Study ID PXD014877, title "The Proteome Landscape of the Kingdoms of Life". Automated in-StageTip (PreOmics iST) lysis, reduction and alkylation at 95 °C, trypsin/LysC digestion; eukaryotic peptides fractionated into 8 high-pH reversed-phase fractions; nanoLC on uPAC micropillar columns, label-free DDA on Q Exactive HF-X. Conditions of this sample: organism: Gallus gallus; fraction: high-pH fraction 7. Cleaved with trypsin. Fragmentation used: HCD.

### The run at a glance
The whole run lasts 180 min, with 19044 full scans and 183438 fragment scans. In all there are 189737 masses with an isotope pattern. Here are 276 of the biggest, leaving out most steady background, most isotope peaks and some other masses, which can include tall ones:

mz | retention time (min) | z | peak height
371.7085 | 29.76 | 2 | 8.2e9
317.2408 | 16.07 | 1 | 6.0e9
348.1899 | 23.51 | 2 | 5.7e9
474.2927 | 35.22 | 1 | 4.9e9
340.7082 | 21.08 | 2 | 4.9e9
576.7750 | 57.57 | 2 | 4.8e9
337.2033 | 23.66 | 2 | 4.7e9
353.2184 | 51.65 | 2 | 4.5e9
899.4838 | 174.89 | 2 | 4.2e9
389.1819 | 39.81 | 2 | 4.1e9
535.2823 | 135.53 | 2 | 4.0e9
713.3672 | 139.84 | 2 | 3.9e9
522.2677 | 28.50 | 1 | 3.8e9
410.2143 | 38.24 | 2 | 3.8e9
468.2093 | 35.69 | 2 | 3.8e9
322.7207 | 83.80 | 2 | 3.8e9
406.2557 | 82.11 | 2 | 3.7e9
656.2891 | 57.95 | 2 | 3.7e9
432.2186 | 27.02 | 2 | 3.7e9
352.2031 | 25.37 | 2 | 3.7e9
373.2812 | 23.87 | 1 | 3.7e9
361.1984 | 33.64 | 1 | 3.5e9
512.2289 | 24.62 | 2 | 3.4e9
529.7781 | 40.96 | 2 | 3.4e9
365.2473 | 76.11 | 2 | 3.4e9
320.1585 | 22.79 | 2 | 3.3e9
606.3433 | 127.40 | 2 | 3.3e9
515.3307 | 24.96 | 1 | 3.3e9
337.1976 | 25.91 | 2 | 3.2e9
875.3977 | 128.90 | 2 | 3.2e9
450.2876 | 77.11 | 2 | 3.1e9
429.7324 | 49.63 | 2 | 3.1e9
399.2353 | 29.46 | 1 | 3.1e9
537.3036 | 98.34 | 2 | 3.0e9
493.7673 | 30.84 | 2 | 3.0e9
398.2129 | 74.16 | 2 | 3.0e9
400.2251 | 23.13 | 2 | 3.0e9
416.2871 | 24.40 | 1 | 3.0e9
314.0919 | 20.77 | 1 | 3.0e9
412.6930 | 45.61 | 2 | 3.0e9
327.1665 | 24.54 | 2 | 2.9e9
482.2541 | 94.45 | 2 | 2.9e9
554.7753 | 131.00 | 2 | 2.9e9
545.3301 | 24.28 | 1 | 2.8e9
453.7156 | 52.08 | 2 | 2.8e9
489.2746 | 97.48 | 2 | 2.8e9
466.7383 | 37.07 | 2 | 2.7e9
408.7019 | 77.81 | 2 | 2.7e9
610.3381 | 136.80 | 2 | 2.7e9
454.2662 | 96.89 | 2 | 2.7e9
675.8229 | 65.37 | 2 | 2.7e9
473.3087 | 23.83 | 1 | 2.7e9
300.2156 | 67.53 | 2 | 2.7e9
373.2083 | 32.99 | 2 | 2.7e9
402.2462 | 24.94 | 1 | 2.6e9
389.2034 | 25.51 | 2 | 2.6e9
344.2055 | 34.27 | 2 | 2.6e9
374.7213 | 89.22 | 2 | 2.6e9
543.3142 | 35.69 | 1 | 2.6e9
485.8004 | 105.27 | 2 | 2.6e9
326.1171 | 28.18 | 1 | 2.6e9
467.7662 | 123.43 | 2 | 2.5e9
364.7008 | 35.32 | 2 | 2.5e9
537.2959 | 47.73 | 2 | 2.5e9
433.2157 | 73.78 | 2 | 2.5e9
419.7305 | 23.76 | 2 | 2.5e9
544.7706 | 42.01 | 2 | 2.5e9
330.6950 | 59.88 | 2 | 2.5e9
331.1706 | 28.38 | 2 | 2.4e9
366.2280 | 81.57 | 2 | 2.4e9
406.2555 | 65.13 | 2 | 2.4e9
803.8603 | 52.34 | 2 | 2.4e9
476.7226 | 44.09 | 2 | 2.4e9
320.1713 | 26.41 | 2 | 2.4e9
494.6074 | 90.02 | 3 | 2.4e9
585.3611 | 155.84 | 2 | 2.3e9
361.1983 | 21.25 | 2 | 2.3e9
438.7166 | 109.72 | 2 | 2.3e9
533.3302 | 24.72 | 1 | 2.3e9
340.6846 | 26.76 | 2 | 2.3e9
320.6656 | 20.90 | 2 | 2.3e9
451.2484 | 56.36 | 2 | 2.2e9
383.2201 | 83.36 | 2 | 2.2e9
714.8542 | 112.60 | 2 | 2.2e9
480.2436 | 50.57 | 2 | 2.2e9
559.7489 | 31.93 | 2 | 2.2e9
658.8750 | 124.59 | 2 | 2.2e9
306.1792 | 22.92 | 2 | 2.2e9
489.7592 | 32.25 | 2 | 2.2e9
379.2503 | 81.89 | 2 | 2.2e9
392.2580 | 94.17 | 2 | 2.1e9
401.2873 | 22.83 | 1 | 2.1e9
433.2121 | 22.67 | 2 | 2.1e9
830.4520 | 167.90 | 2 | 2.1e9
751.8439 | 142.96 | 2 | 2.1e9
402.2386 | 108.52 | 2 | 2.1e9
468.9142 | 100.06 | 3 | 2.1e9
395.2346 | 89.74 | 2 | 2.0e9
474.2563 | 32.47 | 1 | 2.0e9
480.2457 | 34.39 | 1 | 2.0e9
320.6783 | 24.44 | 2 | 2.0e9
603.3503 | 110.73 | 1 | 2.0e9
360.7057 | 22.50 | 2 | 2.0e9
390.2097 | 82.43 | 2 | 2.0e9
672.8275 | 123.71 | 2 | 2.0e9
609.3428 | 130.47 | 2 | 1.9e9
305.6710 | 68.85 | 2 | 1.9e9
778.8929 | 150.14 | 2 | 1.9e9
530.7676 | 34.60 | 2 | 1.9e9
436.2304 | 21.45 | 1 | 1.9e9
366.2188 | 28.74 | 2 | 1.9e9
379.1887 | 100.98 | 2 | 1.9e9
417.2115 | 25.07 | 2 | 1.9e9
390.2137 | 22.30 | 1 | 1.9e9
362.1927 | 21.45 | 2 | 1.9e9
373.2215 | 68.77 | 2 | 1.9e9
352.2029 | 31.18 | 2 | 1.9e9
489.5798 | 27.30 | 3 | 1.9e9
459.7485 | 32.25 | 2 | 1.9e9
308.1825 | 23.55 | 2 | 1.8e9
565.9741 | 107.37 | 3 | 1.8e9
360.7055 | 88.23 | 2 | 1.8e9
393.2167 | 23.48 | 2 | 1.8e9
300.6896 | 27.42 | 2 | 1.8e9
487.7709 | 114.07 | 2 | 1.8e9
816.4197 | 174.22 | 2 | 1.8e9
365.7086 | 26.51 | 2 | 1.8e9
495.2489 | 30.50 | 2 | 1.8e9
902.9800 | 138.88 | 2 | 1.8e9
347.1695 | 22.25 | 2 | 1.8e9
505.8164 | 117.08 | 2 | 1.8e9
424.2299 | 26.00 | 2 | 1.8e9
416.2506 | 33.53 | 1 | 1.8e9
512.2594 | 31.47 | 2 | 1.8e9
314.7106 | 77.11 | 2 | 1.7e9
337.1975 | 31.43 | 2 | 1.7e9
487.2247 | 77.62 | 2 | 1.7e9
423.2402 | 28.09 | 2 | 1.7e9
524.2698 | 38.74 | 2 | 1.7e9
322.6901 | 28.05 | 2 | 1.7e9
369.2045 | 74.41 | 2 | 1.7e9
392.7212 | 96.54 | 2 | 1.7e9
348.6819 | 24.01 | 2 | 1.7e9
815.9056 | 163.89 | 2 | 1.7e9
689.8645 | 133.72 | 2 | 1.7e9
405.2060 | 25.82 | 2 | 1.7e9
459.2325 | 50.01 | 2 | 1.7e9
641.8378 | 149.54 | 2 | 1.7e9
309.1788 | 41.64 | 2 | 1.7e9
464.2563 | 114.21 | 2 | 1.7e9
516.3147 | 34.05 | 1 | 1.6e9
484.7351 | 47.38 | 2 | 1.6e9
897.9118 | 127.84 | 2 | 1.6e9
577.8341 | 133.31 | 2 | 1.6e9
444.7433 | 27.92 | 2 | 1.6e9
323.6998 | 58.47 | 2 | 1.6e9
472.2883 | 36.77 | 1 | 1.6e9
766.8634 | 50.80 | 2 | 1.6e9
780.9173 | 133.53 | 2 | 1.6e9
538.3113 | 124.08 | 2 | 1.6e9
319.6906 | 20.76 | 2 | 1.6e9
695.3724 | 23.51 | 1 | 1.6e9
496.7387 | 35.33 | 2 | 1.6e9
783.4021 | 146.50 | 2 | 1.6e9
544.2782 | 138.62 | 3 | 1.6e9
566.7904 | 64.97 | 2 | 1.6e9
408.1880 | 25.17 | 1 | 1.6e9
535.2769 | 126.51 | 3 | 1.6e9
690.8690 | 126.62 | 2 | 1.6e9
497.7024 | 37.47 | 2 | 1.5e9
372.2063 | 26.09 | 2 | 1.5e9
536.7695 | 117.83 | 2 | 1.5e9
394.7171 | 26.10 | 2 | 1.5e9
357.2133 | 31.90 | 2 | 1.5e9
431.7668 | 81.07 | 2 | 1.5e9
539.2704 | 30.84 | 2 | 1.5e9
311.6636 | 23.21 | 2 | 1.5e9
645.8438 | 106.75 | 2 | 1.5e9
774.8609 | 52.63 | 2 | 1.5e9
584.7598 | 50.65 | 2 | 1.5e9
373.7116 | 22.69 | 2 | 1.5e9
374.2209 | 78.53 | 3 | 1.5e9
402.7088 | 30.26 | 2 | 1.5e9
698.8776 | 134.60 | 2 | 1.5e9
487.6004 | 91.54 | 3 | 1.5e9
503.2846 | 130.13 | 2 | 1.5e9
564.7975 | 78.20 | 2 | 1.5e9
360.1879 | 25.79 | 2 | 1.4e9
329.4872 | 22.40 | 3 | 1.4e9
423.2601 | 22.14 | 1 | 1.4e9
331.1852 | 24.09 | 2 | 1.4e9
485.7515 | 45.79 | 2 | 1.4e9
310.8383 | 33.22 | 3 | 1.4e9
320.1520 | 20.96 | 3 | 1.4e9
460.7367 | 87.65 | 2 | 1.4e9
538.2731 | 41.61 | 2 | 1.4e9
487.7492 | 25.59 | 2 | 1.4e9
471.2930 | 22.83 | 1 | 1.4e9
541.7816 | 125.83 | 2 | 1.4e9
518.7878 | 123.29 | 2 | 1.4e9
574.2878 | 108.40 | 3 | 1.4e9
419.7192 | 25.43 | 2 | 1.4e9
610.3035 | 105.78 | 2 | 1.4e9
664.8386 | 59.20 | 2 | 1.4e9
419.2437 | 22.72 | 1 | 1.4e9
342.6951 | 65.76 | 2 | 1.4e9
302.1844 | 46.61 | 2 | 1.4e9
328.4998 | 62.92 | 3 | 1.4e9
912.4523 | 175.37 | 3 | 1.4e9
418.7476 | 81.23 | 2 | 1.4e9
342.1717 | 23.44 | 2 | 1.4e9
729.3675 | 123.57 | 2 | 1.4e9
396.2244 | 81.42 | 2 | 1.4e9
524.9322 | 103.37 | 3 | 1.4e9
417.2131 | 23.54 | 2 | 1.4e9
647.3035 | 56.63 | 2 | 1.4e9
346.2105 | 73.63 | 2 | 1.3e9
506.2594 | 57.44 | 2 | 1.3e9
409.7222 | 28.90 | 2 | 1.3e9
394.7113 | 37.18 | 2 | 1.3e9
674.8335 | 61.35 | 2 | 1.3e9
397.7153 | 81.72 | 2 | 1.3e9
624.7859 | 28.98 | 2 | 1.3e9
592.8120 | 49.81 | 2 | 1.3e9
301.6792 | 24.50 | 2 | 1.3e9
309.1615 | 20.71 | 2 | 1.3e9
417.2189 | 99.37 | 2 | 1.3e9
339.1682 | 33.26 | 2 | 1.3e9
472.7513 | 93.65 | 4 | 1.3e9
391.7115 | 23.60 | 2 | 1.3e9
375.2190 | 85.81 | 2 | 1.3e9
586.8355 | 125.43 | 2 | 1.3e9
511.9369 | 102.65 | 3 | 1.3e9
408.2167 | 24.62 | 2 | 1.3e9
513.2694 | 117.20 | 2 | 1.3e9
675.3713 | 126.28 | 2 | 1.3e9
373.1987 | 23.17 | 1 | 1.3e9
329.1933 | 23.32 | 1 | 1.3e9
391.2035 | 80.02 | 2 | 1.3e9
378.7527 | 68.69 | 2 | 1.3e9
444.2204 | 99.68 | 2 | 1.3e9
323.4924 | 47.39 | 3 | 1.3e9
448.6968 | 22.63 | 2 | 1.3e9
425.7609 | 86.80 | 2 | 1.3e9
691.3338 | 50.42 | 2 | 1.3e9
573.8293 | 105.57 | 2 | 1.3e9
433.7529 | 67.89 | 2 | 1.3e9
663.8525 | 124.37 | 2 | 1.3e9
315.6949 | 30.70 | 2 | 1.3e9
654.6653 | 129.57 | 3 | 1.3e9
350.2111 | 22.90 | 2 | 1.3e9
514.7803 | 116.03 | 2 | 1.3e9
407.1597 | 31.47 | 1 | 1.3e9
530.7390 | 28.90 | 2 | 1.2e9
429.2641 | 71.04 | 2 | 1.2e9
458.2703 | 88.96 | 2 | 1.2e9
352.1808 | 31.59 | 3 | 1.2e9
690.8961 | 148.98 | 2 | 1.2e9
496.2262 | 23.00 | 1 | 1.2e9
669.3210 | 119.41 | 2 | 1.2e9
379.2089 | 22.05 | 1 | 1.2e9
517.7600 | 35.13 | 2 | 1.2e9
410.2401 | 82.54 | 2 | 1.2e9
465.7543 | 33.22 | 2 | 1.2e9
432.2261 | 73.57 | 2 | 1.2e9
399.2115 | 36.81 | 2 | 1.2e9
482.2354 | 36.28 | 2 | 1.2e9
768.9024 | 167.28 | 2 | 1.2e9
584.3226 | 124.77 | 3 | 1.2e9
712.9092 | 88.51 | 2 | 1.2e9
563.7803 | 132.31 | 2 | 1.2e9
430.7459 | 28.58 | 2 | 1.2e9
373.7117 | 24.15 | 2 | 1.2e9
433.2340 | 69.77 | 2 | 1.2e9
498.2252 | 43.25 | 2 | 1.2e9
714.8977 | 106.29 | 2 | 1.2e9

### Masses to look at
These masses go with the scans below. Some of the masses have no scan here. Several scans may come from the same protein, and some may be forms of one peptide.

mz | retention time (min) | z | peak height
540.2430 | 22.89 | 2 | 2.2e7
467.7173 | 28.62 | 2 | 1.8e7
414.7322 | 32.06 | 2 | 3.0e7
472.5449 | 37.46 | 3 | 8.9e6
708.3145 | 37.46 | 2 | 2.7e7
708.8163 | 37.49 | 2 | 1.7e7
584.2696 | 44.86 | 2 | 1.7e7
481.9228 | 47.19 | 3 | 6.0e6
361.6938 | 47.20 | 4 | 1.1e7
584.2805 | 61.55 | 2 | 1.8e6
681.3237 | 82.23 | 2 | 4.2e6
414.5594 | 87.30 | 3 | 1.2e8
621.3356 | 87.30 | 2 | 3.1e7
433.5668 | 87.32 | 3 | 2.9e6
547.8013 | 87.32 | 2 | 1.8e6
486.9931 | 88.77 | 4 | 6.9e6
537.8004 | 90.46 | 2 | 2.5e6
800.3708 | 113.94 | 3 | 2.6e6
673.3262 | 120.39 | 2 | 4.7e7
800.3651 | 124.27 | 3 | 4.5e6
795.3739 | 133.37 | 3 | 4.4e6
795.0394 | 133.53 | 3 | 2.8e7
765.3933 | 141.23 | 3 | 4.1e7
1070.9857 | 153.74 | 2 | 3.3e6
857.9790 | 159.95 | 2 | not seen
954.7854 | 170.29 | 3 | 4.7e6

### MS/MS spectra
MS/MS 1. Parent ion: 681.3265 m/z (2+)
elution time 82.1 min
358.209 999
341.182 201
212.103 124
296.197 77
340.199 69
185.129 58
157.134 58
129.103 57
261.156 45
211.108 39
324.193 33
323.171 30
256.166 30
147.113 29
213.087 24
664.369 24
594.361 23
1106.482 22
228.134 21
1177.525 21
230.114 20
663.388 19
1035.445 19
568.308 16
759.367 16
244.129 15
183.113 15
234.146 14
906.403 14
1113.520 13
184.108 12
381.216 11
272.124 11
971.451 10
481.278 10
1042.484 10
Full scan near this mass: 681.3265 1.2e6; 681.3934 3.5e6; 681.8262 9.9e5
Interpreted peaks: {"b2": 185.129, "a2": 157.134, "y1-H2O": 129.103, "b3": 256.166, "y1": 147.113, "y9": 1106.482, "y10": 1177.525, "y8": 1035.445, "y6": 759.367, "y2": 234.146, "y7": 906.403, "y10-CH4SO": 1113.520, "y3": 381.216, "y8-CH4SO": 971.451, "y9-CH4SO": 1042.484}
Possible sequences:
#1 ALAAEM(ox)TNYFSK (probable, 90%)
Source protein: Activating signal cointegrator 1 complex subunit 3 (ascc3, F1NTD6)

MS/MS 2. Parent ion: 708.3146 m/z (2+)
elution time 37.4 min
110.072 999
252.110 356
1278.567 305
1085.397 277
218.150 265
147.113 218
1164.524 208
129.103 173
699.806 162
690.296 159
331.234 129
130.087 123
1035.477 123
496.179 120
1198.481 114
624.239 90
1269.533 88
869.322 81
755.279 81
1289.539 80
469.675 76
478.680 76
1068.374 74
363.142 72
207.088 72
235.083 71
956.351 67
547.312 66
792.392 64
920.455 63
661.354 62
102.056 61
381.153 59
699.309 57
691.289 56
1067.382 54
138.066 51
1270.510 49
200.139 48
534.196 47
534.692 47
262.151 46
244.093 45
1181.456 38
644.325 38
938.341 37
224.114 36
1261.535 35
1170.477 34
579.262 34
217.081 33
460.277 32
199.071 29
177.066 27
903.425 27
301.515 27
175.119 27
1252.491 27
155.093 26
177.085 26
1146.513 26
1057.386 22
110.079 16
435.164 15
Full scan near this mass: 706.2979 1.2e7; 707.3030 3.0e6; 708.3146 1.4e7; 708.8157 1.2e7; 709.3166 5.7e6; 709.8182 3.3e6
Interpreted peaks: {"imm. H": 110.072, "b2": 252.110, "y11": 1278.567, "b9": 1085.397, "y2": 218.150, "y1": 147.113, "y10": 1164.524, "y1-H2O": 129.103, "precursor-NH3^2+": 699.806, "y3": 331.234, "y1-NH3": 130.087, "y9": 1035.477, "b4": 496.179, "b10": 1198.481, "b5": 624.239, "b7": 869.322, "b6": 755.279, "b8-H2O^2+": 469.675, "b8^2+": 478.680, "b9-NH3": 1068.374, "b3-H2O": 363.142, "b2-NH3": 235.083, "b8": 956.351, "y5": 547.312, "y7": 792.392, "y8": 920.455, "y6": 661.354, "imm. E": 102.056, "b3": 381.153, "precursor-H2O^2+": 699.309, "b9-H2O": 1067.382, "y2-H2O": 200.139, "b9-H2O^2+": 534.196, "b9-NH3^2+": 534.692, "int NE": 244.093, "b10-NH3": 1181.456, "y6-NH3": 644.325, "b8-H2O": 938.341, "a2": 224.114, "y11-NH3": 1261.535, "int SE": 217.081, "y4": 460.277, "int SE-H2O": 199.071, "y8-NH3": 903.425, "b11-NH3": 1252.491, "y10-H2O": 1146.513, "b7^2+": 435.164}
Possible sequences:
#1 HNEDQMNSELAK (confident, 99%)
Source protein: Activating signal cointegrator 1 complex subunit 3 (ascc3, F1NTD6)

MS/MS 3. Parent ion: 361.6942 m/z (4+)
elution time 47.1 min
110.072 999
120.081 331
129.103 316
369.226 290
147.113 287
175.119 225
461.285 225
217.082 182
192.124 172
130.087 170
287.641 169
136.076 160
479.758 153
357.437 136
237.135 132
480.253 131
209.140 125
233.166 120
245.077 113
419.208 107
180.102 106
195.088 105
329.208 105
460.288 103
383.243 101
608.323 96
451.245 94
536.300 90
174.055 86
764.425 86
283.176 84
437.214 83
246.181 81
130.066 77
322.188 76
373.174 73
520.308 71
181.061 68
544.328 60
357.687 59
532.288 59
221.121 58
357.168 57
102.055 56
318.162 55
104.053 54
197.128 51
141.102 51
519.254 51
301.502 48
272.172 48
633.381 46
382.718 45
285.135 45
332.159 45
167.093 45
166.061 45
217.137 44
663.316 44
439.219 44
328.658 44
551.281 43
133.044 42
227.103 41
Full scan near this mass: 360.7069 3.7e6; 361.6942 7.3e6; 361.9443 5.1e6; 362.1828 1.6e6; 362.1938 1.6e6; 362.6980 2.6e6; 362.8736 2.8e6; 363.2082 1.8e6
Interpreted peaks: {"imm. H": 110.072, "y1-H2O": 129.103, "y1": 147.113, "y3^2+": 192.124, "y1-NH3": 130.087, "y8^2+": 479.758, "precursor-NH3^4+": 357.437, "y3": 383.243, "y7^2+": 451.245, "y9^2+": 536.300, "y6": 764.425, "int EIGH": 437.214, "y2": 246.181, "b3": 373.174, "y4": 520.308, "precursor-NH3^4+ iso1": 357.687, "imm. E": 102.055, "imm. M": 104.053, "int HMLH": 519.254, "y5": 633.381, "y6^2+": 382.718, "b6-NH3^2+": 332.159, "b6-NH3": 663.316, "y11^3+": 439.219, "b2-NH3": 227.103}
Possible sequences:
#1 KDEIGHMLHHVK (confident, 99%)
Source protein: Activating signal cointegrator 1 complex subunit 3 (ascc3, F1NTD6)

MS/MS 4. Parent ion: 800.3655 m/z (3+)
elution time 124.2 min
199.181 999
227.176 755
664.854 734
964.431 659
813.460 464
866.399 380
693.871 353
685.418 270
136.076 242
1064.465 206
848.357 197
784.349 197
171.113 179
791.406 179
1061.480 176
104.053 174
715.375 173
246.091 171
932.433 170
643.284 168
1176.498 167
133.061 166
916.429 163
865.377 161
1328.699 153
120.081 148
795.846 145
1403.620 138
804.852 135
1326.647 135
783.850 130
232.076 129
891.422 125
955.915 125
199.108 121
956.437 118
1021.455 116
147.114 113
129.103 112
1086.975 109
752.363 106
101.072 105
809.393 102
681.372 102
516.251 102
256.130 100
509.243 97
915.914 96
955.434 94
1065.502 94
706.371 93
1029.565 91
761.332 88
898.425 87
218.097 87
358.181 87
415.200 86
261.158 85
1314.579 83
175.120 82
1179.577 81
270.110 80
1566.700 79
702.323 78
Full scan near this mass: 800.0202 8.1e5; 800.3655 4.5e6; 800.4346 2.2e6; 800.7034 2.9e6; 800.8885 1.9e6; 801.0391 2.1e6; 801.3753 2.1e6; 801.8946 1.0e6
Interpreted peaks: {"a2": 199.181, "b2": 227.176, "y16^2+": 964.431, "imm. Y": 136.076, "y7": 848.357, "y13^2+ iso1": 784.349, "int PT-CO": 171.113, "y9": 1061.480, "imm. M": 104.053, "int MN": 246.091, "y16-CH4SO^2+": 932.433, "y10": 1176.498, "y14^2+": 865.377, "y12": 1403.620, "y13^2+": 783.850, "y16-NH3^2+": 955.915, "int PT": 199.108, "y17^2+": 1021.455, "y1": 147.114, "y1-H2O": 129.103, "y18^2+": 1086.975, "int PTYYNL": 752.363, "y4": 509.243, "y15^2+": 915.914, "y16-H2O^2+": 955.434, "y6": 761.332, "int MN-CO": 218.097, "y2": 261.158, "y13": 1566.700, "y12^2+": 702.323}
Possible sequences:
#1 LIMNPTYYNLDNVSHDTM(ox)NK (probable, 90%)
Source protein: Activating signal cointegrator 1 complex subunit 3 (ascc3, F1NTD6)

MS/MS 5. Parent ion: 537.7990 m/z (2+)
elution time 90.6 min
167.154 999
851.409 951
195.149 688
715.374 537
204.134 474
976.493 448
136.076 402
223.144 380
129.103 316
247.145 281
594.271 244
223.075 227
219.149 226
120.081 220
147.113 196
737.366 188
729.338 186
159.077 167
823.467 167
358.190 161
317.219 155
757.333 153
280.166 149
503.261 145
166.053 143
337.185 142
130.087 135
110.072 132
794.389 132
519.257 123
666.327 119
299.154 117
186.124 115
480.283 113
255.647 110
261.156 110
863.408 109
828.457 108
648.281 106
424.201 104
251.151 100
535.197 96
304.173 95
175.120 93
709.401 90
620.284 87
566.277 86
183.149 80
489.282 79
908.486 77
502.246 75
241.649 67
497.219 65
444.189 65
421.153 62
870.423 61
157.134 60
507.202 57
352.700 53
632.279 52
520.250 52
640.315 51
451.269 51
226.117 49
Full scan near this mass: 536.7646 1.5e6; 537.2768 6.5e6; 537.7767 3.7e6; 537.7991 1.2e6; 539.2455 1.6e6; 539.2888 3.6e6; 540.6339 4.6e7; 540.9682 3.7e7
Interpreted peaks: {"y6": 715.374, "b2": 247.145, "a2": 219.149, "imm. F": 120.081, "y6^2+": 358.190, "y7": 828.457, "y1": 175.120, "y4": 489.282}
Possible sequences:
#1 VFLPESVQR (possible, 55%)
Source protein: Activating signal cointegrator 1 complex subunit 3 (ascc3, F1NTD6), if the peptide is right

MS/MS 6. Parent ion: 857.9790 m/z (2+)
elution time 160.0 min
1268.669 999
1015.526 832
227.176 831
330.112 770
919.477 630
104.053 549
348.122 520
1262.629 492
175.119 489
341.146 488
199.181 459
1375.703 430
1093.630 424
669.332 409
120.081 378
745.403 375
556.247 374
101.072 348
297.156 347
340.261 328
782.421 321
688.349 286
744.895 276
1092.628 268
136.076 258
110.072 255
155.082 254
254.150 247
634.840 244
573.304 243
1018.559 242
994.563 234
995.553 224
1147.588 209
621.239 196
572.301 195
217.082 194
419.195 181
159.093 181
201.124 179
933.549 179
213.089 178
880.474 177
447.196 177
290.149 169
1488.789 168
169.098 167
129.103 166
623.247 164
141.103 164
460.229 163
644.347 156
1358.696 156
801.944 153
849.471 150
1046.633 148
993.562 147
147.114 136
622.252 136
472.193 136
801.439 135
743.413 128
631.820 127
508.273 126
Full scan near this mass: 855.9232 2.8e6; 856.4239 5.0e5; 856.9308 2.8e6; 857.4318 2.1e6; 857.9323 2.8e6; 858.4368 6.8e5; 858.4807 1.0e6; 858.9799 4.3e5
Interpreted peaks: {"b2": 227.176, "y7": 919.477, "y10": 1262.629, "y1": 175.119, "a2": 199.181, "y11": 1375.703, "y5": 669.332, "y12^2+ iso1": 745.403, "y4": 556.247, "b3": 340.261, "y6": 782.421, "y11^2+": 688.349, "y12^2+": 744.895, "imm. H": 110.072, "y8": 1018.559, "y9": 1147.588, "y3": 419.195, "b8": 933.549, "y2": 290.149, "y12": 1488.789, "y11-NH3": 1358.696, "y13^2+ iso1": 801.944, "precursor-NH3^2+": 849.471, "b9": 1046.633, "y13^2+": 801.439, "y10^2+": 631.820}
Possible sequences:
#1 LLILDEVHLLHEDR (confident, 99%)
Source protein: Activating signal cointegrator 1 complex subunit 3 (ascc3, F1NTD6) (or a close relative)

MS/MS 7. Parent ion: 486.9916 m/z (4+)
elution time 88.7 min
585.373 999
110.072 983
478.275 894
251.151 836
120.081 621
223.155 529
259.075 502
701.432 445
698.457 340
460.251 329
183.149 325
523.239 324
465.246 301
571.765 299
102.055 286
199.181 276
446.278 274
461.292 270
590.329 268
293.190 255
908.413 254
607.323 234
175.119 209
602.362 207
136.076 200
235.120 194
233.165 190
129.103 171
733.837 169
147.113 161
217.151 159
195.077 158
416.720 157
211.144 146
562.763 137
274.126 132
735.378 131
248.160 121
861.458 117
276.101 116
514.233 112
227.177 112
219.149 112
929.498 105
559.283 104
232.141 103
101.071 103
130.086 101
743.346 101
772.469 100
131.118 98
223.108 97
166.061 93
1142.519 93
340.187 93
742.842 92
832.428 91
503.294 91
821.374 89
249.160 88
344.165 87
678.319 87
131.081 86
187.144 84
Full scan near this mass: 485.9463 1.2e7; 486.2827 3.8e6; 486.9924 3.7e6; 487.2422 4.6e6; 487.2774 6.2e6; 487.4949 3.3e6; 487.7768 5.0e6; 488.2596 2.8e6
Interpreted peaks: {"imm. H": 110.072, "b2": 251.151, "imm. F": 120.081, "a2": 223.155, "y9^2+": 523.239, "y10^2+": 571.765, "imm. E": 102.055, "b4": 461.292, "b5": 590.329, "y8": 908.413, "y1-H2O": 129.103, "y13-H2O^2+": 733.837, "y1": 147.113, "y10-H2O^2+": 562.763, "y2": 248.160, "y9-H2O^2+": 514.233, "y5": 559.283, "y1-NH3": 130.086, "y13^2+ iso1": 743.346, "y10": 1142.519, "int PIE": 340.187, "y13^2+": 742.842, "y7": 821.374, "y12^2+": 678.319}
Possible sequences:
#1 HLPIEVNPHSFDSSHTK (probable, 90%)
Source protein: Activating signal cointegrator 1 complex subunit 3 (ascc3, F1NTD6)

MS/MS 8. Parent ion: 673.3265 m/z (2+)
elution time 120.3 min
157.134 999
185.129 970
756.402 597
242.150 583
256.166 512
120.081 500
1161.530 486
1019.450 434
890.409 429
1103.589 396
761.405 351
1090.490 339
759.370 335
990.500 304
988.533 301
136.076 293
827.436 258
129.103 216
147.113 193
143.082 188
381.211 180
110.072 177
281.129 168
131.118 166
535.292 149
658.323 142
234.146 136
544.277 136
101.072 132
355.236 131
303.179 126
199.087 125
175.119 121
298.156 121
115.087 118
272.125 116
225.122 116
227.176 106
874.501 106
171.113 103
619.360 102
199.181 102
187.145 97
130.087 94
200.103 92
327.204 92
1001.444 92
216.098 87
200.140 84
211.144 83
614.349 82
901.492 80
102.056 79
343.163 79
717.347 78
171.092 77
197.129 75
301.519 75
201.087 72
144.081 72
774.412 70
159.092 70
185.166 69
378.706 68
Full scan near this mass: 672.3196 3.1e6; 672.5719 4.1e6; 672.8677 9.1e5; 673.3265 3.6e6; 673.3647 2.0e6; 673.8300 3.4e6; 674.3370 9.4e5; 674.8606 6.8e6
Compared with scan 1, the neutral mass is about 16.00 Da lighter. Shared peaks include that scan's b2, b3, y1, y2, y3 and y6. Shifted by that mass: that scan's y7 to 890.409, y8 to 1019.450, y9 to 1090.490, y10 to 1161.530.
Interpreted peaks: {"a2": 157.134, "b2": 185.129, "b3": 256.166, "imm. F": 120.081, "y10": 1161.530, "y8": 1019.450, "y7": 890.409, "y9": 1090.490, "y6": 759.370, "imm. Y": 136.076, "y1-H2O": 129.103, "y1": 147.113, "int AA": 143.082, "y3": 381.211, "y5": 658.323, "y2": 234.146, "y4": 544.277, "int AA-CO": 115.087, "int AAE": 272.125, "y1-NH3": 130.087, "b4": 327.204, "y8-H2O": 1001.444, "int TN": 216.098, "imm. E": 102.056, "int AE": 201.087}
Possible sequences:
#1 ALAAEMTNYFSK (confident, 99%)
Source protein: Activating signal cointegrator 1 complex subunit 3 (ascc3, F1NTD6)

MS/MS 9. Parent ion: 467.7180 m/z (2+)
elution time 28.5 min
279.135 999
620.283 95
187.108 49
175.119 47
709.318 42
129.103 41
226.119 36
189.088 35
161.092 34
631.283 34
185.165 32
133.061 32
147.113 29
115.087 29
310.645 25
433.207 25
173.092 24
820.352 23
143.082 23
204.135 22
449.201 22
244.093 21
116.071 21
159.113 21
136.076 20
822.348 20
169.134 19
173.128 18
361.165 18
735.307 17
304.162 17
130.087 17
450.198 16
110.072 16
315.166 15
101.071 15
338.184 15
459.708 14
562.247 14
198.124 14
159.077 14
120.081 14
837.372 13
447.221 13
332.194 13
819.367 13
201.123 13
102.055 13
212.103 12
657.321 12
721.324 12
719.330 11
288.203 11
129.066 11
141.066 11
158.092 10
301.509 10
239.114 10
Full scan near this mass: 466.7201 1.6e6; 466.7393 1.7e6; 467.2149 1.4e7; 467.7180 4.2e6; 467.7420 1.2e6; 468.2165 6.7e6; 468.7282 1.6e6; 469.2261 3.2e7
Interpreted peaks: {"y2-NH3": 187.108, "y6": 709.318, "y1-H2O": 129.103, "b2": 226.119, "y1": 147.113, "y7-NH3": 820.352, "y2": 204.135, "y1-NH3": 130.087, "y3-NH3": 315.166, "imm. Q": 101.071, "y5": 562.247, "a2": 198.124, "imm. F": 120.081, "y7": 837.372, "y4": 447.221, "y3": 332.194, "y7-H2O": 819.367}
Possible sequences:
#1 PQFDDQGK (probable, 90%)
Source protein: Activating signal cointegrator 1 complex subunit 3 (ascc3, F1NTD6)

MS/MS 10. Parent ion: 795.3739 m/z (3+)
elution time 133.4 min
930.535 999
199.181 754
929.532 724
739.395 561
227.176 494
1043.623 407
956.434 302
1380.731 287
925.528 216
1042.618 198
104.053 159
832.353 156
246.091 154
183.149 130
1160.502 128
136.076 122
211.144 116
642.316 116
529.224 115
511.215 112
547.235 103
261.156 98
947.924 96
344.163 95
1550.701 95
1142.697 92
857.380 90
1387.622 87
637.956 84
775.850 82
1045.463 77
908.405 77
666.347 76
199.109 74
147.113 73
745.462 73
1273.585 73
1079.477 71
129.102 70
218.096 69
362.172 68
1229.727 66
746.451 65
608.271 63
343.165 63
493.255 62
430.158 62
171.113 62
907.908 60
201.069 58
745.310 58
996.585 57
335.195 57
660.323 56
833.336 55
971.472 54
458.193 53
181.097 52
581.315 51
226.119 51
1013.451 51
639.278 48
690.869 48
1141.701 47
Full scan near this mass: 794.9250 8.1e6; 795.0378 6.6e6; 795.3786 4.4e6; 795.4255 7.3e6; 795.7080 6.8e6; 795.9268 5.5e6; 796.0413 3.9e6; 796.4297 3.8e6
Interpreted peaks: {"a2": 199.181, "b2": 227.176, "y16^2+": 956.434, "imm. M": 104.053, "y10": 1160.502, "imm. Y": 136.076, "y2": 261.156, "y16-NH3^2+": 947.924, "int PTY-H2O": 344.163, "y13": 1550.701, "y14^2+": 857.380, "y12": 1387.622, "y13^2+": 775.850, "y15^2+ iso1": 908.405, "y1": 147.113, "y11": 1273.585, "y1-H2O": 129.102, "int PTY": 362.172, "y5": 608.271, "y15^2+": 907.908, "y17^2+": 1013.451, "int PTYYN": 639.278}
Possible sequences:
#1 LIMNPTYYNLDNVSHDTMNK at M+1 (confident, 99%)
Source protein: Activating signal cointegrator 1 complex subunit 3 (ascc3, F1NTD6)

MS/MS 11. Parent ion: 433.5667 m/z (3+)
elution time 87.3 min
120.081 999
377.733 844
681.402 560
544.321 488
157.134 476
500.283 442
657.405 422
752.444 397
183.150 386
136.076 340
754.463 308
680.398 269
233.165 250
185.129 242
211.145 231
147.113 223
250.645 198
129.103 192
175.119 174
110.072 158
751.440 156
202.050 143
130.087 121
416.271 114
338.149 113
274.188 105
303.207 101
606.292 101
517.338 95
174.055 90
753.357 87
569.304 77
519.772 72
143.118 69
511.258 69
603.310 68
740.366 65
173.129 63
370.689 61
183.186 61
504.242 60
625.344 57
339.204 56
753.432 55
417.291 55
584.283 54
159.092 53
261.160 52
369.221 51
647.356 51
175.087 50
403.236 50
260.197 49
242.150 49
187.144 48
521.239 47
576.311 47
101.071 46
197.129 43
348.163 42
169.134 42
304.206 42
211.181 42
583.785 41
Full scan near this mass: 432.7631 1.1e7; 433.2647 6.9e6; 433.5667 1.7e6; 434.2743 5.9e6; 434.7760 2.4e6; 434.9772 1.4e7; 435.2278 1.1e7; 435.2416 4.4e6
Interpreted peaks: {"imm. F": 120.081, "a2": 233.165, "y1": 147.113, "y1-H2O": 129.103, "imm. H": 110.072, "y1-NH3": 130.087, "y4": 569.304, "y8^2+": 519.772, "y8-NH3^2+": 511.258, "b2": 261.160, "y2": 260.197, "y9^2+": 576.311, "imm. Q": 101.071}
Possible sequences:
#1 FLNNQLDH(cam)LK (likely, 70%)
#2 FLNNQLD(cam)HLK (unlikely, 5%)
These differ only in where the modification sits.
Source protein: Activating signal cointegrator 1 complex subunit 3 (ascc3, F1NTD6), if the peptide is right

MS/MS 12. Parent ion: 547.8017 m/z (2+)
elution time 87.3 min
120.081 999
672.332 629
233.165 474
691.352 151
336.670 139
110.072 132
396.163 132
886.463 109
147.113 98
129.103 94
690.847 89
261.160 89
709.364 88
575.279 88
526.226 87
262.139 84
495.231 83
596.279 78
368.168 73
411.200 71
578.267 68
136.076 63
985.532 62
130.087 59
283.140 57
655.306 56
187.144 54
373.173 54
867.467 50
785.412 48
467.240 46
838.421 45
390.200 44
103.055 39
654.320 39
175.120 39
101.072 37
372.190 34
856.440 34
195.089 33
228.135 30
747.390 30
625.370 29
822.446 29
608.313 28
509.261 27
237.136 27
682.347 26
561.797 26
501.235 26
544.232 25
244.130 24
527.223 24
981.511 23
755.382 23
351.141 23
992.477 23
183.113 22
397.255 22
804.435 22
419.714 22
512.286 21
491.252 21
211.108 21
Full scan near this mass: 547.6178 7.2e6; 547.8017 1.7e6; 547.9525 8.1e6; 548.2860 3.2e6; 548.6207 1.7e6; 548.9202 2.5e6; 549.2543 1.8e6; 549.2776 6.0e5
Interpreted peaks: {"imm. H": 110.072, "y1": 147.113, "y1-H2O": 129.103, "y1-NH3": 130.087, "y7": 867.467, "imm. Q": 101.072, "b2": 228.135, "y5": 625.370, "y8": 981.511, "y3": 397.255, "y4": 512.286, "b2-NH3": 211.108}
Possible sequences:
#1 LNNQLDHLK (probable, 85%)
Source protein: Activating signal cointegrator 1 complex subunit 3 (ascc3, F1NTD6)

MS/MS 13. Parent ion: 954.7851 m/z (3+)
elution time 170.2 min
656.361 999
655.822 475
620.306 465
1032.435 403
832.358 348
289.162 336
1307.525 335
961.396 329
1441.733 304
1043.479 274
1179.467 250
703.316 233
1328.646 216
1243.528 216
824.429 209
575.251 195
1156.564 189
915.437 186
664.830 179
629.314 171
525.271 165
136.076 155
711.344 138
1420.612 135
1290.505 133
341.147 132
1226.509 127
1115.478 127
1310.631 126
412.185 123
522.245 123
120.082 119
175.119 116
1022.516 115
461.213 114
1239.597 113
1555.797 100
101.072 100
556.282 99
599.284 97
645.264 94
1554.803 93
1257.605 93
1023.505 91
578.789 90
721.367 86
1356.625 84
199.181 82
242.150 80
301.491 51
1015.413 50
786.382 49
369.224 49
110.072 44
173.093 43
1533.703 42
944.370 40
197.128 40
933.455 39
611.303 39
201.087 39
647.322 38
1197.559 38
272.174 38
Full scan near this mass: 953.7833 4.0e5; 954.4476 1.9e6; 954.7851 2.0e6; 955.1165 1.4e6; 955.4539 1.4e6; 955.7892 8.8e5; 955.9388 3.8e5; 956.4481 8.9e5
Interpreted peaks: {"b12-H2O^2+": 655.822, "b11-H2O^2+": 620.306, "y9": 1032.435, "y7": 832.358, "y2": 289.162, "y11": 1307.525, "y8": 961.396, "b13": 1441.733, "b9": 1043.479, "y10": 1179.467, "y6": 703.316, "b12": 1328.646, "y11-CH4SO": 1243.528, "y5": 575.251, "b10": 1156.564, "b8": 915.437, "b12^2+": 664.830, "b11^2+": 629.314, "y12": 1420.612, "y11-NH3": 1290.505, "y10-CH4SO": 1115.478, "b12-H2O": 1310.631, "b9^2+": 522.245, "imm. F": 120.082, "y1": 175.119, "y4": 461.213, "b11-H2O": 1239.597, "b14 iso1": 1555.797, "imm. Q": 101.072, "b5": 556.282, "y11-H2O^2+": 645.264, "b14": 1554.803, "b11": 1257.605, "b10^2+": 578.789, "b13^2+": 721.367, "int QL": 242.150, "y9-NH3": 1015.413, "b7": 786.382, "imm. H": 110.072, "int TA": 173.093, "y13": 1533.703, "y8-NH3": 944.370, "int AE": 201.087}
Possible sequences:
#1 IASHFTEEQLTALIQM(ox)AEEQNGDNR at M+1 (confident, 99%)
Source protein: Activating signal cointegrator 1 complex subunit 3 (ascc3, F1NTD6)

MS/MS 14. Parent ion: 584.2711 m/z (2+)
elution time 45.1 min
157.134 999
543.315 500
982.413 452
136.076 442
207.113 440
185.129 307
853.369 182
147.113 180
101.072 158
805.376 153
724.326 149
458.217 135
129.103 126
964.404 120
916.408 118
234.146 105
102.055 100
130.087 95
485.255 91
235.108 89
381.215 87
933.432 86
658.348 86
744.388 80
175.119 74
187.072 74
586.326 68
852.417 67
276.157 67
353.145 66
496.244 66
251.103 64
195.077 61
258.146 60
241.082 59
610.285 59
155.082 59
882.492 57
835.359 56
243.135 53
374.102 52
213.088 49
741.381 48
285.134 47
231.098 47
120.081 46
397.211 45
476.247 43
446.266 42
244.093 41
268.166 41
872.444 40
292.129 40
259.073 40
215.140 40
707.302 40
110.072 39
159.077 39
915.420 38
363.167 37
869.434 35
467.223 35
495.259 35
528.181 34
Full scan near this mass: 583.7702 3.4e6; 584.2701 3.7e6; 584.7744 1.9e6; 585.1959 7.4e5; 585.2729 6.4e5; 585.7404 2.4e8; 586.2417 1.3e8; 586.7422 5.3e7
Interpreted peaks: {"y5": 543.315, "imm. Y": 136.076, "a2": 207.113, "y1": 147.113, "imm. Q": 101.072, "y7": 805.376, "y8-H2O^2+": 458.217, "y1-H2O": 129.103, "y8-NH3": 916.408, "imm. E": 102.055, "y1-NH3": 130.087, "b2": 235.108, "y8": 933.432, "y6": 658.348, "y2": 276.157, "y2-H2O": 258.146, "y7-CH4SO": 741.381, "int PGLE": 397.211, "y4": 446.266, "int PGL": 268.166, "y8-H2O": 915.420, "b3": 363.167, "y8-CH4SO": 869.434, "y8^2+": 467.223}
Possible sequences:
#1 AYQM(ox)DPGLEK (confident, 99%)
Source protein: Activating signal cointegrator 1 complex subunit 3 (ascc3, F1NTD6)

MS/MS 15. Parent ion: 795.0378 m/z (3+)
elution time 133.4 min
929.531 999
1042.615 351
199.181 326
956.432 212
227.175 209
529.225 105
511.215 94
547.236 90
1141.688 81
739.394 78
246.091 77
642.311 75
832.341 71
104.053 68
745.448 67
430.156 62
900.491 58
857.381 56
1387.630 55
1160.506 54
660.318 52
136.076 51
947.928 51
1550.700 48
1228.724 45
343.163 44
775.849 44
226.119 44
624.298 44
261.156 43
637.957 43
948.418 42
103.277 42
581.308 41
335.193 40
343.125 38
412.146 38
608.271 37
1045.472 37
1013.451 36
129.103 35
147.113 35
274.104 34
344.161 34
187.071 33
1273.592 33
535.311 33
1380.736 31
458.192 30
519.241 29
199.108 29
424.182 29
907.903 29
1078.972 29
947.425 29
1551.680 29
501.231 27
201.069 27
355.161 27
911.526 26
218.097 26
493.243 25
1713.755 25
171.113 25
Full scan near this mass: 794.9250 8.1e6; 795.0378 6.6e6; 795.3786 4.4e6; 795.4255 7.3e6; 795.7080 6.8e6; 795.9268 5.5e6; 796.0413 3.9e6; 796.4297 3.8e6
Relative to scan 4, the neutral mass is about 15.98 Da lighter. Recurring here: that scan's b2, y1 and y2. Moved by the same mass, divided by the ion's charge: that scan's y10 to 1160.506, y12 to 1387.630, y13 to 1550.700, y13^2+ to 775.849, y14^2+ to 857.381.
Interpreted peaks: {"a2": 199.181, "y16^2+": 956.432, "b2": 227.175, "imm. M": 104.053, "y14^2+": 857.381, "y12": 1387.630, "y10": 1160.506, "imm. Y": 136.076, "y16-H2O^2+ iso1": 947.928, "y13": 1550.700, "int NLD": 343.163, "y13^2+": 775.849, "y2": 261.156, "y5": 608.271, "y9": 1045.472, "y17^2+": 1013.451, "y1-H2O": 129.103, "y1": 147.113, "y11": 1273.592, "y15^2+": 907.903, "y18^2+": 1078.972, "y16-H2O^2+": 947.425, "y4": 493.243, "y14": 1713.755}
Possible sequences:
#1 LIMNPTYYNLDNVSHDTMNK (confident, 99%)
Source protein: Activating signal cointegrator 1 complex subunit 3 (ascc3, F1NTD6)

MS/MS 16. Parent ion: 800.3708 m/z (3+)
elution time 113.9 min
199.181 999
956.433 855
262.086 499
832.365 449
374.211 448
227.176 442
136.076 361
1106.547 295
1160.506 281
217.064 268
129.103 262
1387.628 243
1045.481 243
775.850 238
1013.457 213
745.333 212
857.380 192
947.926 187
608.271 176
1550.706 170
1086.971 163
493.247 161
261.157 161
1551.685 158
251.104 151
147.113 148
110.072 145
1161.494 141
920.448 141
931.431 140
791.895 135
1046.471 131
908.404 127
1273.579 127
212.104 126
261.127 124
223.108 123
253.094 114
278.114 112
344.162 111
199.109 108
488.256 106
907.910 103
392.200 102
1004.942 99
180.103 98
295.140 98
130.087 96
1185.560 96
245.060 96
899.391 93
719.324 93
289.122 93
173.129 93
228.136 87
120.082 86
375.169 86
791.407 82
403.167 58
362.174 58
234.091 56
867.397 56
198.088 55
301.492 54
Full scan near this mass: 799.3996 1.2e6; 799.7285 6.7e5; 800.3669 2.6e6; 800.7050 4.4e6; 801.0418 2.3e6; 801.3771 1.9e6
The same precursor as scan 4, but 10 min earlier. A modification may sit on another residue here, which would move the fragments between the two sites. The peaks in common include scan 4's b2, y1, y2 and y18^2+.
Interpreted peaks: {"a2": 199.181, "y16^2+": 956.433, "int M(ox)N": 262.086, "y7": 832.365, "b3": 374.211, "b2": 227.176, "imm. Y": 136.076, "y10": 1160.506, "y1-H2O": 129.103, "y12": 1387.628, "y9": 1045.481, "y13^2+": 775.850, "y17^2+": 1013.457, "y6": 745.333, "y14^2+": 857.380, "y16-NH3^2+": 947.926, "y5": 608.271, "y13": 1550.706, "y18^2+": 1086.971, "y4": 493.247, "y2": 261.157, "y1": 147.113, "imm. H": 110.072, "y8": 931.431, "y15^2+ iso1": 908.404, "y11": 1273.579, "int NP": 212.104, "int IM(ox)": 261.127, "int HD": 253.094, "int YN": 278.114, "int PTY-H2O": 344.162, "int PT": 199.109, "b4": 488.256, "y15^2+": 907.910, "y3": 392.200, "y17-NH3^2+": 1004.942, "y1-NH3": 130.087, "y15-NH3^2+": 899.391, "int NL": 228.136, "y3-NH3": 375.169, "int PTY": 362.174, "int M(ox)N-CO": 234.091}
Possible sequences:
#1 LIM(ox)NPTYYNLDNVSHDTMNK (confident, 99%)
Source protein: Activating signal cointegrator 1 complex subunit 3 (ascc3, F1NTD6)

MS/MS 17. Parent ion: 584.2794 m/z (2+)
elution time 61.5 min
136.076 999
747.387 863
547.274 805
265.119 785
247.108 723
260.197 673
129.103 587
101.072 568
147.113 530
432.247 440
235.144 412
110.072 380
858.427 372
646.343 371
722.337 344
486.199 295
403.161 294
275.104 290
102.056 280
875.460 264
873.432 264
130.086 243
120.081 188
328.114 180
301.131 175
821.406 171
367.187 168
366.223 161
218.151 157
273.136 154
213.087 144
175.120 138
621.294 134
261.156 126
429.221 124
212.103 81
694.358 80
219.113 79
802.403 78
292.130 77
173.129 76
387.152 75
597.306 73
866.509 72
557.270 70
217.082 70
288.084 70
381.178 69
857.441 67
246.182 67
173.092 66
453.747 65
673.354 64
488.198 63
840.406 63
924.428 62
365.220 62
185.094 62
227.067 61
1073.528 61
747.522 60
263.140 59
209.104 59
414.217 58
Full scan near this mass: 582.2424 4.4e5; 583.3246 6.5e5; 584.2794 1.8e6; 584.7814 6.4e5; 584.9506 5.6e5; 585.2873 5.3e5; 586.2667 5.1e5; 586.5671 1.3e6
Interpreted peaks: {"imm. Y": 136.076, "y7": 747.387, "y5": 547.274, "a2": 265.119, "y2": 260.197, "y1-H2O": 129.103, "imm. Q": 101.072, "y1": 147.113, "y4": 432.247, "y8-NH3": 858.427, "y6": 646.343, "b3-H2O": 403.161, "b2-H2O": 275.104, "a1": 102.056, "y1-NH3": 130.086, "b5": 621.294, "y8-H2O^2+": 429.221, "int YQ": 292.130, "int VN(deam)GD": 387.152, "int N(deam)GD": 288.084, "y8-H2O": 857.441}
Possible sequences:
#1 EYQTVN(deam)GDLK (confident, 99%)
Source protein: Activating signal cointegrator 1 complex subunit 3 (ascc3, F1NTD6)

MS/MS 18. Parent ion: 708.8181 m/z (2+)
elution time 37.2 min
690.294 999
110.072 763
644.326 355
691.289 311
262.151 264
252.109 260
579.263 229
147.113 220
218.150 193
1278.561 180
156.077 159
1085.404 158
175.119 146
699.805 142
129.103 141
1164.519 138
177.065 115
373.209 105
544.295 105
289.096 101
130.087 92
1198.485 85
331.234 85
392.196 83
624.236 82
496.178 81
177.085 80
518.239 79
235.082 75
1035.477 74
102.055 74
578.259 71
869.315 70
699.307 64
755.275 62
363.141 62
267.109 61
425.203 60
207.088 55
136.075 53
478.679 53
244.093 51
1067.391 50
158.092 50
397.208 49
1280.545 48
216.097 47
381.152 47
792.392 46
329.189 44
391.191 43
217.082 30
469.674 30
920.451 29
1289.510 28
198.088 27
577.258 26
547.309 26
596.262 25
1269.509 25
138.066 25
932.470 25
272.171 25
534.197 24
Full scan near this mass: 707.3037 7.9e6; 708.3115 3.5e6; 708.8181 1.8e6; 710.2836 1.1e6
Interpreted peaks: {"imm. H": 110.072, "y6-NH3": 644.326, "b2": 252.109, "y1": 147.113, "y2": 218.150, "y11": 1278.561, "b9": 1085.404, "precursor-NH3^2+": 699.805, "y1-H2O": 129.103, "y10": 1164.519, "y1-NH3": 130.087, "b10": 1198.485, "y3": 331.234, "b5": 624.236, "b4": 496.178, "y9^2+": 518.239, "b2-NH3": 235.082, "y9": 1035.477, "imm. E": 102.055, "b7": 869.315, "precursor-H2O^2+": 699.307, "b6": 755.275, "b3-H2O": 363.141, "b8^2+": 478.679, "int NE": 244.093, "b9-H2O": 1067.391, "int NE-CO": 216.097, "b3": 381.152, "y7": 792.392, "int SE": 217.082, "b8-H2O^2+": 469.674, "y8": 920.451, "y5": 547.309, "b11": 1269.509, "b9-H2O^2+": 534.197}
Possible sequences:
#1 HNEDQMNSELAK at M+1 (confident, 99%)
Source protein: Activating signal cointegrator 1 complex subunit 3 (ascc3, F1NTD6)

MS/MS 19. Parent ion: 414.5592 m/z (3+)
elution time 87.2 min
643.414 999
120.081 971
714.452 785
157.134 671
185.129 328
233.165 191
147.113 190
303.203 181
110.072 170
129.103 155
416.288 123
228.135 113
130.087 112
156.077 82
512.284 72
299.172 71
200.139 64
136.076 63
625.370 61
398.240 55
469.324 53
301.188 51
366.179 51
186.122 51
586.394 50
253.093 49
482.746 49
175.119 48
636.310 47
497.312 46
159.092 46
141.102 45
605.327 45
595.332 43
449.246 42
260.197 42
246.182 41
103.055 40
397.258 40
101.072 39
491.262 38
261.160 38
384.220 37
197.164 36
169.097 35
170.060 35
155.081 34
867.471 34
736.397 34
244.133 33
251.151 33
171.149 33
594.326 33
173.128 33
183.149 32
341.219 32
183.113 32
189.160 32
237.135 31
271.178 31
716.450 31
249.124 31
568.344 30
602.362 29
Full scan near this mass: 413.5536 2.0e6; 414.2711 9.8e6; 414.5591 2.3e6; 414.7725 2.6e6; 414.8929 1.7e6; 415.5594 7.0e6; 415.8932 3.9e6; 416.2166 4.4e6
Relative to scan 12, the neutral mass is about 147.07 Da heavier. The two peak together, so the shorter may have broken off the longer in the ion source. The peaks in common include scan 12's y1, y3, y4, y5 and y7.
Interpreted peaks: {"imm. F": 120.081, "a2": 233.165, "y1": 147.113, "imm. H": 110.072, "y1-H2O": 129.103, "y1-NH3": 130.087, "y4": 512.284, "y5": 625.370, "int LDH": 366.179, "y8-NH3^2+": 482.746, "y2": 260.197, "y3": 397.258, "imm. Q": 101.072, "y8^2+": 491.262, "b2": 261.160, "y7": 867.471, "y6-NH3": 736.397}
Possible sequences:
#1 FLNNQLDHLK (confident, 99%)
Source protein: Activating signal cointegrator 1 complex subunit 3 (ascc3, F1NTD6)

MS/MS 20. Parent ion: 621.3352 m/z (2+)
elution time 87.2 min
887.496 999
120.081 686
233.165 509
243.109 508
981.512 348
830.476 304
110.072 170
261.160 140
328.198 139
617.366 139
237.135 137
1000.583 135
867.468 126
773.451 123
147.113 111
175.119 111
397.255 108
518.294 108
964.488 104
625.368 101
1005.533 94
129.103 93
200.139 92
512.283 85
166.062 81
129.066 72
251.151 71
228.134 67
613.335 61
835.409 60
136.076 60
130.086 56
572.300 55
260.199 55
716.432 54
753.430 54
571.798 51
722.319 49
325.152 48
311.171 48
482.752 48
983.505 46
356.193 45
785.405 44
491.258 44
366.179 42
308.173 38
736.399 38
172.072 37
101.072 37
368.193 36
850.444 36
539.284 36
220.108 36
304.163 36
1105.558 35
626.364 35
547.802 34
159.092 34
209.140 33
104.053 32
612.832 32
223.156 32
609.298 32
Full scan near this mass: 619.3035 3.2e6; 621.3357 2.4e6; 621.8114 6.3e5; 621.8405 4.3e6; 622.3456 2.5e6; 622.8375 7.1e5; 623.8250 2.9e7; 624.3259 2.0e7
The same neutral mass as scan 19, at another charge and at about the same time. Shared peaks include that scan's b2, y1, y2, y3, y4, y5, y7 and y8^2+.
Interpreted peaks: {"imm. F": 120.081, "a2": 233.165, "y8": 981.512, "imm. H": 110.072, "b2": 261.160, "y7": 867.468, "y1": 147.113, "y3": 397.255, "y8-NH3": 964.488, "y5": 625.368, "y1-H2O": 129.103, "y4": 512.283, "y1-NH3": 130.086, "y2": 260.199, "y6": 753.430, "y8-NH3^2+": 482.752, "int NQL": 356.193, "y8^2+": 491.258, "int LDH": 366.179, "y6-NH3": 736.399, "imm. Q": 101.072, "y7-NH3": 850.444, "b9-H2O^2+": 539.284, "y9^2+": 547.802}
Possible sequences:
#1 FLNNQLDHLK (confident, 99%)
Source protein: Activating signal cointegrator 1 complex subunit 3 (ascc3, F1NTD6)

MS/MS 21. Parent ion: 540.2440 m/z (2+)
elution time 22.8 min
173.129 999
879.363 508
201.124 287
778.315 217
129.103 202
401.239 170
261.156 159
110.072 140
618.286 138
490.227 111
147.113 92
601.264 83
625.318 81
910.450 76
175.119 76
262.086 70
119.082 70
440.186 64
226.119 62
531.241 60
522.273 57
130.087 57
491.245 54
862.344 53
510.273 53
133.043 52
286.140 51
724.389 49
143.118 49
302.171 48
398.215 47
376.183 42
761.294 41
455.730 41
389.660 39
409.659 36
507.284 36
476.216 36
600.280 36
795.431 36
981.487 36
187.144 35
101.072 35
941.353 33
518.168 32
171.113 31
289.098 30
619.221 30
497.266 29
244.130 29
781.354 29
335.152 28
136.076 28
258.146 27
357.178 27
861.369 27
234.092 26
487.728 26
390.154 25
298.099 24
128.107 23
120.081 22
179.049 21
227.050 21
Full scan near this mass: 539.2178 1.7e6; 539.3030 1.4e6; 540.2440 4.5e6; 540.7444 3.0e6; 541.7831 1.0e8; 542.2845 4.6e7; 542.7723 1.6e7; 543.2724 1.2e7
Interpreted peaks: {"a2": 173.129, "y7": 879.363, "b2": 201.124, "y6": 778.315, "y1-H2O": 129.103, "y2": 261.156, "y5": 618.286, "y4": 490.227, "y1": 147.113, "y5-NH3": 601.264, "int TC(cam)": 262.086, "y7^2+": 440.186, "precursor-H2O^2+": 531.241, "y1-NH3": 130.087, "y7-NH3": 862.344, "imm. C(cam)": 133.043, "b3": 302.171, "y3": 376.183, "y6-NH3": 761.294, "y6^2+": 389.660, "y5-H2O": 600.280, "imm. Q": 101.072, "int C(cam)QND": 518.168, "int C(cam)Q": 289.098, "y2-NH3": 244.130, "int TC(cam)-CO": 234.092, "y8-H2O^2+": 487.728}
Possible sequences:
#1 SLTC(cam)QNDNK (confident, 99%)
Source protein: Activating signal cointegrator 1 complex subunit 3 (ascc3, F1NTD6)

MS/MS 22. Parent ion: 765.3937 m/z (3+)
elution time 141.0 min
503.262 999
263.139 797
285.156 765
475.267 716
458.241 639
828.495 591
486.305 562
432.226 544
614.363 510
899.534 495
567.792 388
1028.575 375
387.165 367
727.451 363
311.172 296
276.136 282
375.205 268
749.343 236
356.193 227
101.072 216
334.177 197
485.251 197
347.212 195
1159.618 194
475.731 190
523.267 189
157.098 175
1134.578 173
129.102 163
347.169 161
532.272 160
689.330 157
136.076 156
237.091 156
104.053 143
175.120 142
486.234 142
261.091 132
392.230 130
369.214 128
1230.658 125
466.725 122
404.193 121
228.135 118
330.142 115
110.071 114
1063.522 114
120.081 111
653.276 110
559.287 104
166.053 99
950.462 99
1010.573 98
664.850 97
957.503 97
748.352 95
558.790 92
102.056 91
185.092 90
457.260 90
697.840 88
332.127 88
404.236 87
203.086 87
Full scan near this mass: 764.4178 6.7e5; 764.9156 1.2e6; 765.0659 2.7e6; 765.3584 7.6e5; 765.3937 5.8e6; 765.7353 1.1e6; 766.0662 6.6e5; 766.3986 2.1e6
Interpreted peaks: {"y7": 828.495, "y4": 486.305, "y5": 614.363, "y8": 899.534, "b10^2+": 567.792, "y9": 1028.575, "y6": 727.451, "b6-NH3": 749.343, "a1": 101.072, "y10": 1159.618, "b8^2+": 475.731, "b9-H2O^2+": 523.267, "int PS-CO": 157.098, "b10": 1134.578, "b9^2+": 532.272, "b12-NH3^2+": 689.330, "imm. M": 104.053, "y1": 175.120, "int ME": 261.091, "int PSIA": 369.214, "y11": 1230.658, "b8-H2O^2+": 466.725, "imm. H": 110.071, "b5": 653.276, "b10-H2O^2+ iso1": 559.287, "b8": 950.462, "y9-H2O": 1010.573, "b6-H2O": 748.352, "b10-H2O^2+": 558.790, "imm. E": 102.056, "int PS": 185.092, "b12^2+": 697.840, "int AME": 332.127, "int AM": 203.086}
Possible sequences:
#1 QC(cam)VHQIPSIAMEATIQPITR at M+1 (probable, 90%)
Source protein: Activating signal cointegrator 1 complex subunit 3 (ascc3, F1NTD6)

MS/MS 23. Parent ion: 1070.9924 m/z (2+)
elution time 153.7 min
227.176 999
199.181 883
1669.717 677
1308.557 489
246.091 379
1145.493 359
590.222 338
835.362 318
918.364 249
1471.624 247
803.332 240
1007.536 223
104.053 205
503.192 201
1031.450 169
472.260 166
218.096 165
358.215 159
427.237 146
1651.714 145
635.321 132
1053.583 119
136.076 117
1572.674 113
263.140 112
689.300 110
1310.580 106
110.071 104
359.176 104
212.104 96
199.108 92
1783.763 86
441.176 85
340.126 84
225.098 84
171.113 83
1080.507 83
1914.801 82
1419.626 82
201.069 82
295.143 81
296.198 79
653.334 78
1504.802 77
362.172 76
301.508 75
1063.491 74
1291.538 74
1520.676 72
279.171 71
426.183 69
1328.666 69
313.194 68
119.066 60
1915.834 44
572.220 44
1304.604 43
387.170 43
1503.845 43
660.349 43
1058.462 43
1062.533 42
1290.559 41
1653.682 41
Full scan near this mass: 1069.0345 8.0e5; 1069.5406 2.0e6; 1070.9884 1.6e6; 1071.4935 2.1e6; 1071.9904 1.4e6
Against scan 15, this peptide measures about 242.12 Da lighter. The peaks in common include that scan's b2. Moved by the same mass: scan 15's y9 to 803.332 (y7 here), y10 to 918.364 (y8 here), y11 to 1031.450 (y9 here), y12 to 1145.493 (y10 here), y13 to 1308.557 (y11 here).
Interpreted peaks: {"b2": 227.176, "a2": 199.181, "y14": 1669.717, "y11": 1308.557, "int MN": 246.091, "y10": 1145.493, "y5": 590.222, "y14^2+": 835.362, "y8": 918.364, "y12": 1471.624, "y7": 803.332, "imm. M": 104.053, "y4": 503.192, "y9": 1031.450, "b4": 472.260, "int MN-CO": 218.096, "b3": 358.215, "y14-H2O": 1651.714, "imm. Y": 136.076, "y13": 1572.674, "y6": 689.300, "imm. H": 110.071, "int IMN": 359.176, "int NP": 212.104, "int PT": 199.108, "y15": 1783.763, "int YYN": 441.176, "int SHD": 340.126, "int SH": 225.098, "int PT-CO": 171.113, "y16": 1914.801, "b6-NH3": 653.334, "int PTY": 362.172, "y11-NH3": 1291.538, "y5-H2O": 572.220}
Possible sequences:
#1 LIMNPTYYNLDNVSHDTM (confident, 99%)
Source protein: Activating signal cointegrator 1 complex subunit 3 (ascc3, F1NTD6)

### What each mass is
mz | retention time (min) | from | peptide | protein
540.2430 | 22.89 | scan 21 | SLTC(cam)QNDNK | ascc3
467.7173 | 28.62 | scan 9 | PQFDDQGK | ascc3
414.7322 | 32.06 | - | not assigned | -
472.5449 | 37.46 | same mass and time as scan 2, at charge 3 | HNEDQMNSELAK | ascc3
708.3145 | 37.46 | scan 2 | HNEDQMNSELAK | ascc3
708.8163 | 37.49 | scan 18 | HNEDQMNSELAK at M+1 | ascc3
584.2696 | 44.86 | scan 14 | AYQM(ox)DPGLEK | ascc3
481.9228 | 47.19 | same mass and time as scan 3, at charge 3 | KDEIGHMLHHVK | ascc3
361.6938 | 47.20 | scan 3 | KDEIGHMLHHVK | ascc3
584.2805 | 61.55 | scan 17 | EYQTVN(deam)GDLK | ascc3
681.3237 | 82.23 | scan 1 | ALAAEM(ox)TNYFSK | ascc3
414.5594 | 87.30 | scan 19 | FLNNQLDHLK | ascc3
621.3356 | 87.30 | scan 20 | FLNNQLDHLK | ascc3
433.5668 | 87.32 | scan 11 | FLNNQLDH(cam)LK (uncertain) | ascc3, if the peptide is right
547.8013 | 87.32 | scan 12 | LNNQLDHLK | ascc3
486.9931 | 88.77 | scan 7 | HLPIEVNPHSFDSSHTK | ascc3
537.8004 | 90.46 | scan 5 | VFLPESVQR (uncertain) | ascc3, if the peptide is right
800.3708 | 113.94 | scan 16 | LIM(ox)NPTYYNLDNVSHDTMNK | ascc3
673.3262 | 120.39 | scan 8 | ALAAEMTNYFSK | ascc3
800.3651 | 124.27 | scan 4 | LIMNPTYYNLDNVSHDTM(ox)NK | ascc3
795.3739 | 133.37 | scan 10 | LIMNPTYYNLDNVSHDTMNK at M+1 | ascc3
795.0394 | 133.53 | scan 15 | LIMNPTYYNLDNVSHDTMNK | ascc3
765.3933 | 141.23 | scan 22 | QC(cam)VHQIPSIAMEATIQPITR at M+1 | ascc3
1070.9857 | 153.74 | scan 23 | LIMNPTYYNLDNVSHDTM | ascc3
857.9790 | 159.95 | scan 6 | LLILDEVHLLHEDR | ascc3 (or a close relative)
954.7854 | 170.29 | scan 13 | IASHFTEEQLTALIQM(ox)AEEQNGDNR at M+1 | ascc3

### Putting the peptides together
- Scans 1, 2, 3, 4, 6, 7, 8, 9, 10, 12, 13, 14, 15, 16, 17, 18, 19, 20, 21, 22 and 23: 15 peptides of Activating signal cointegrator 1 complex subunit 3 (ascc3, F1NTD6). These scans cover residues 62-71, 137-161, 202-211, 302-310, 550-561, 616-629, 948-957, 1165-1176, 1183-1202, 1702-1709, 1772-1791 and 1871-1899 of its 2211 residues. 1 of the peptides could also come from a close relative. Scans 5 and 11 may belong here too.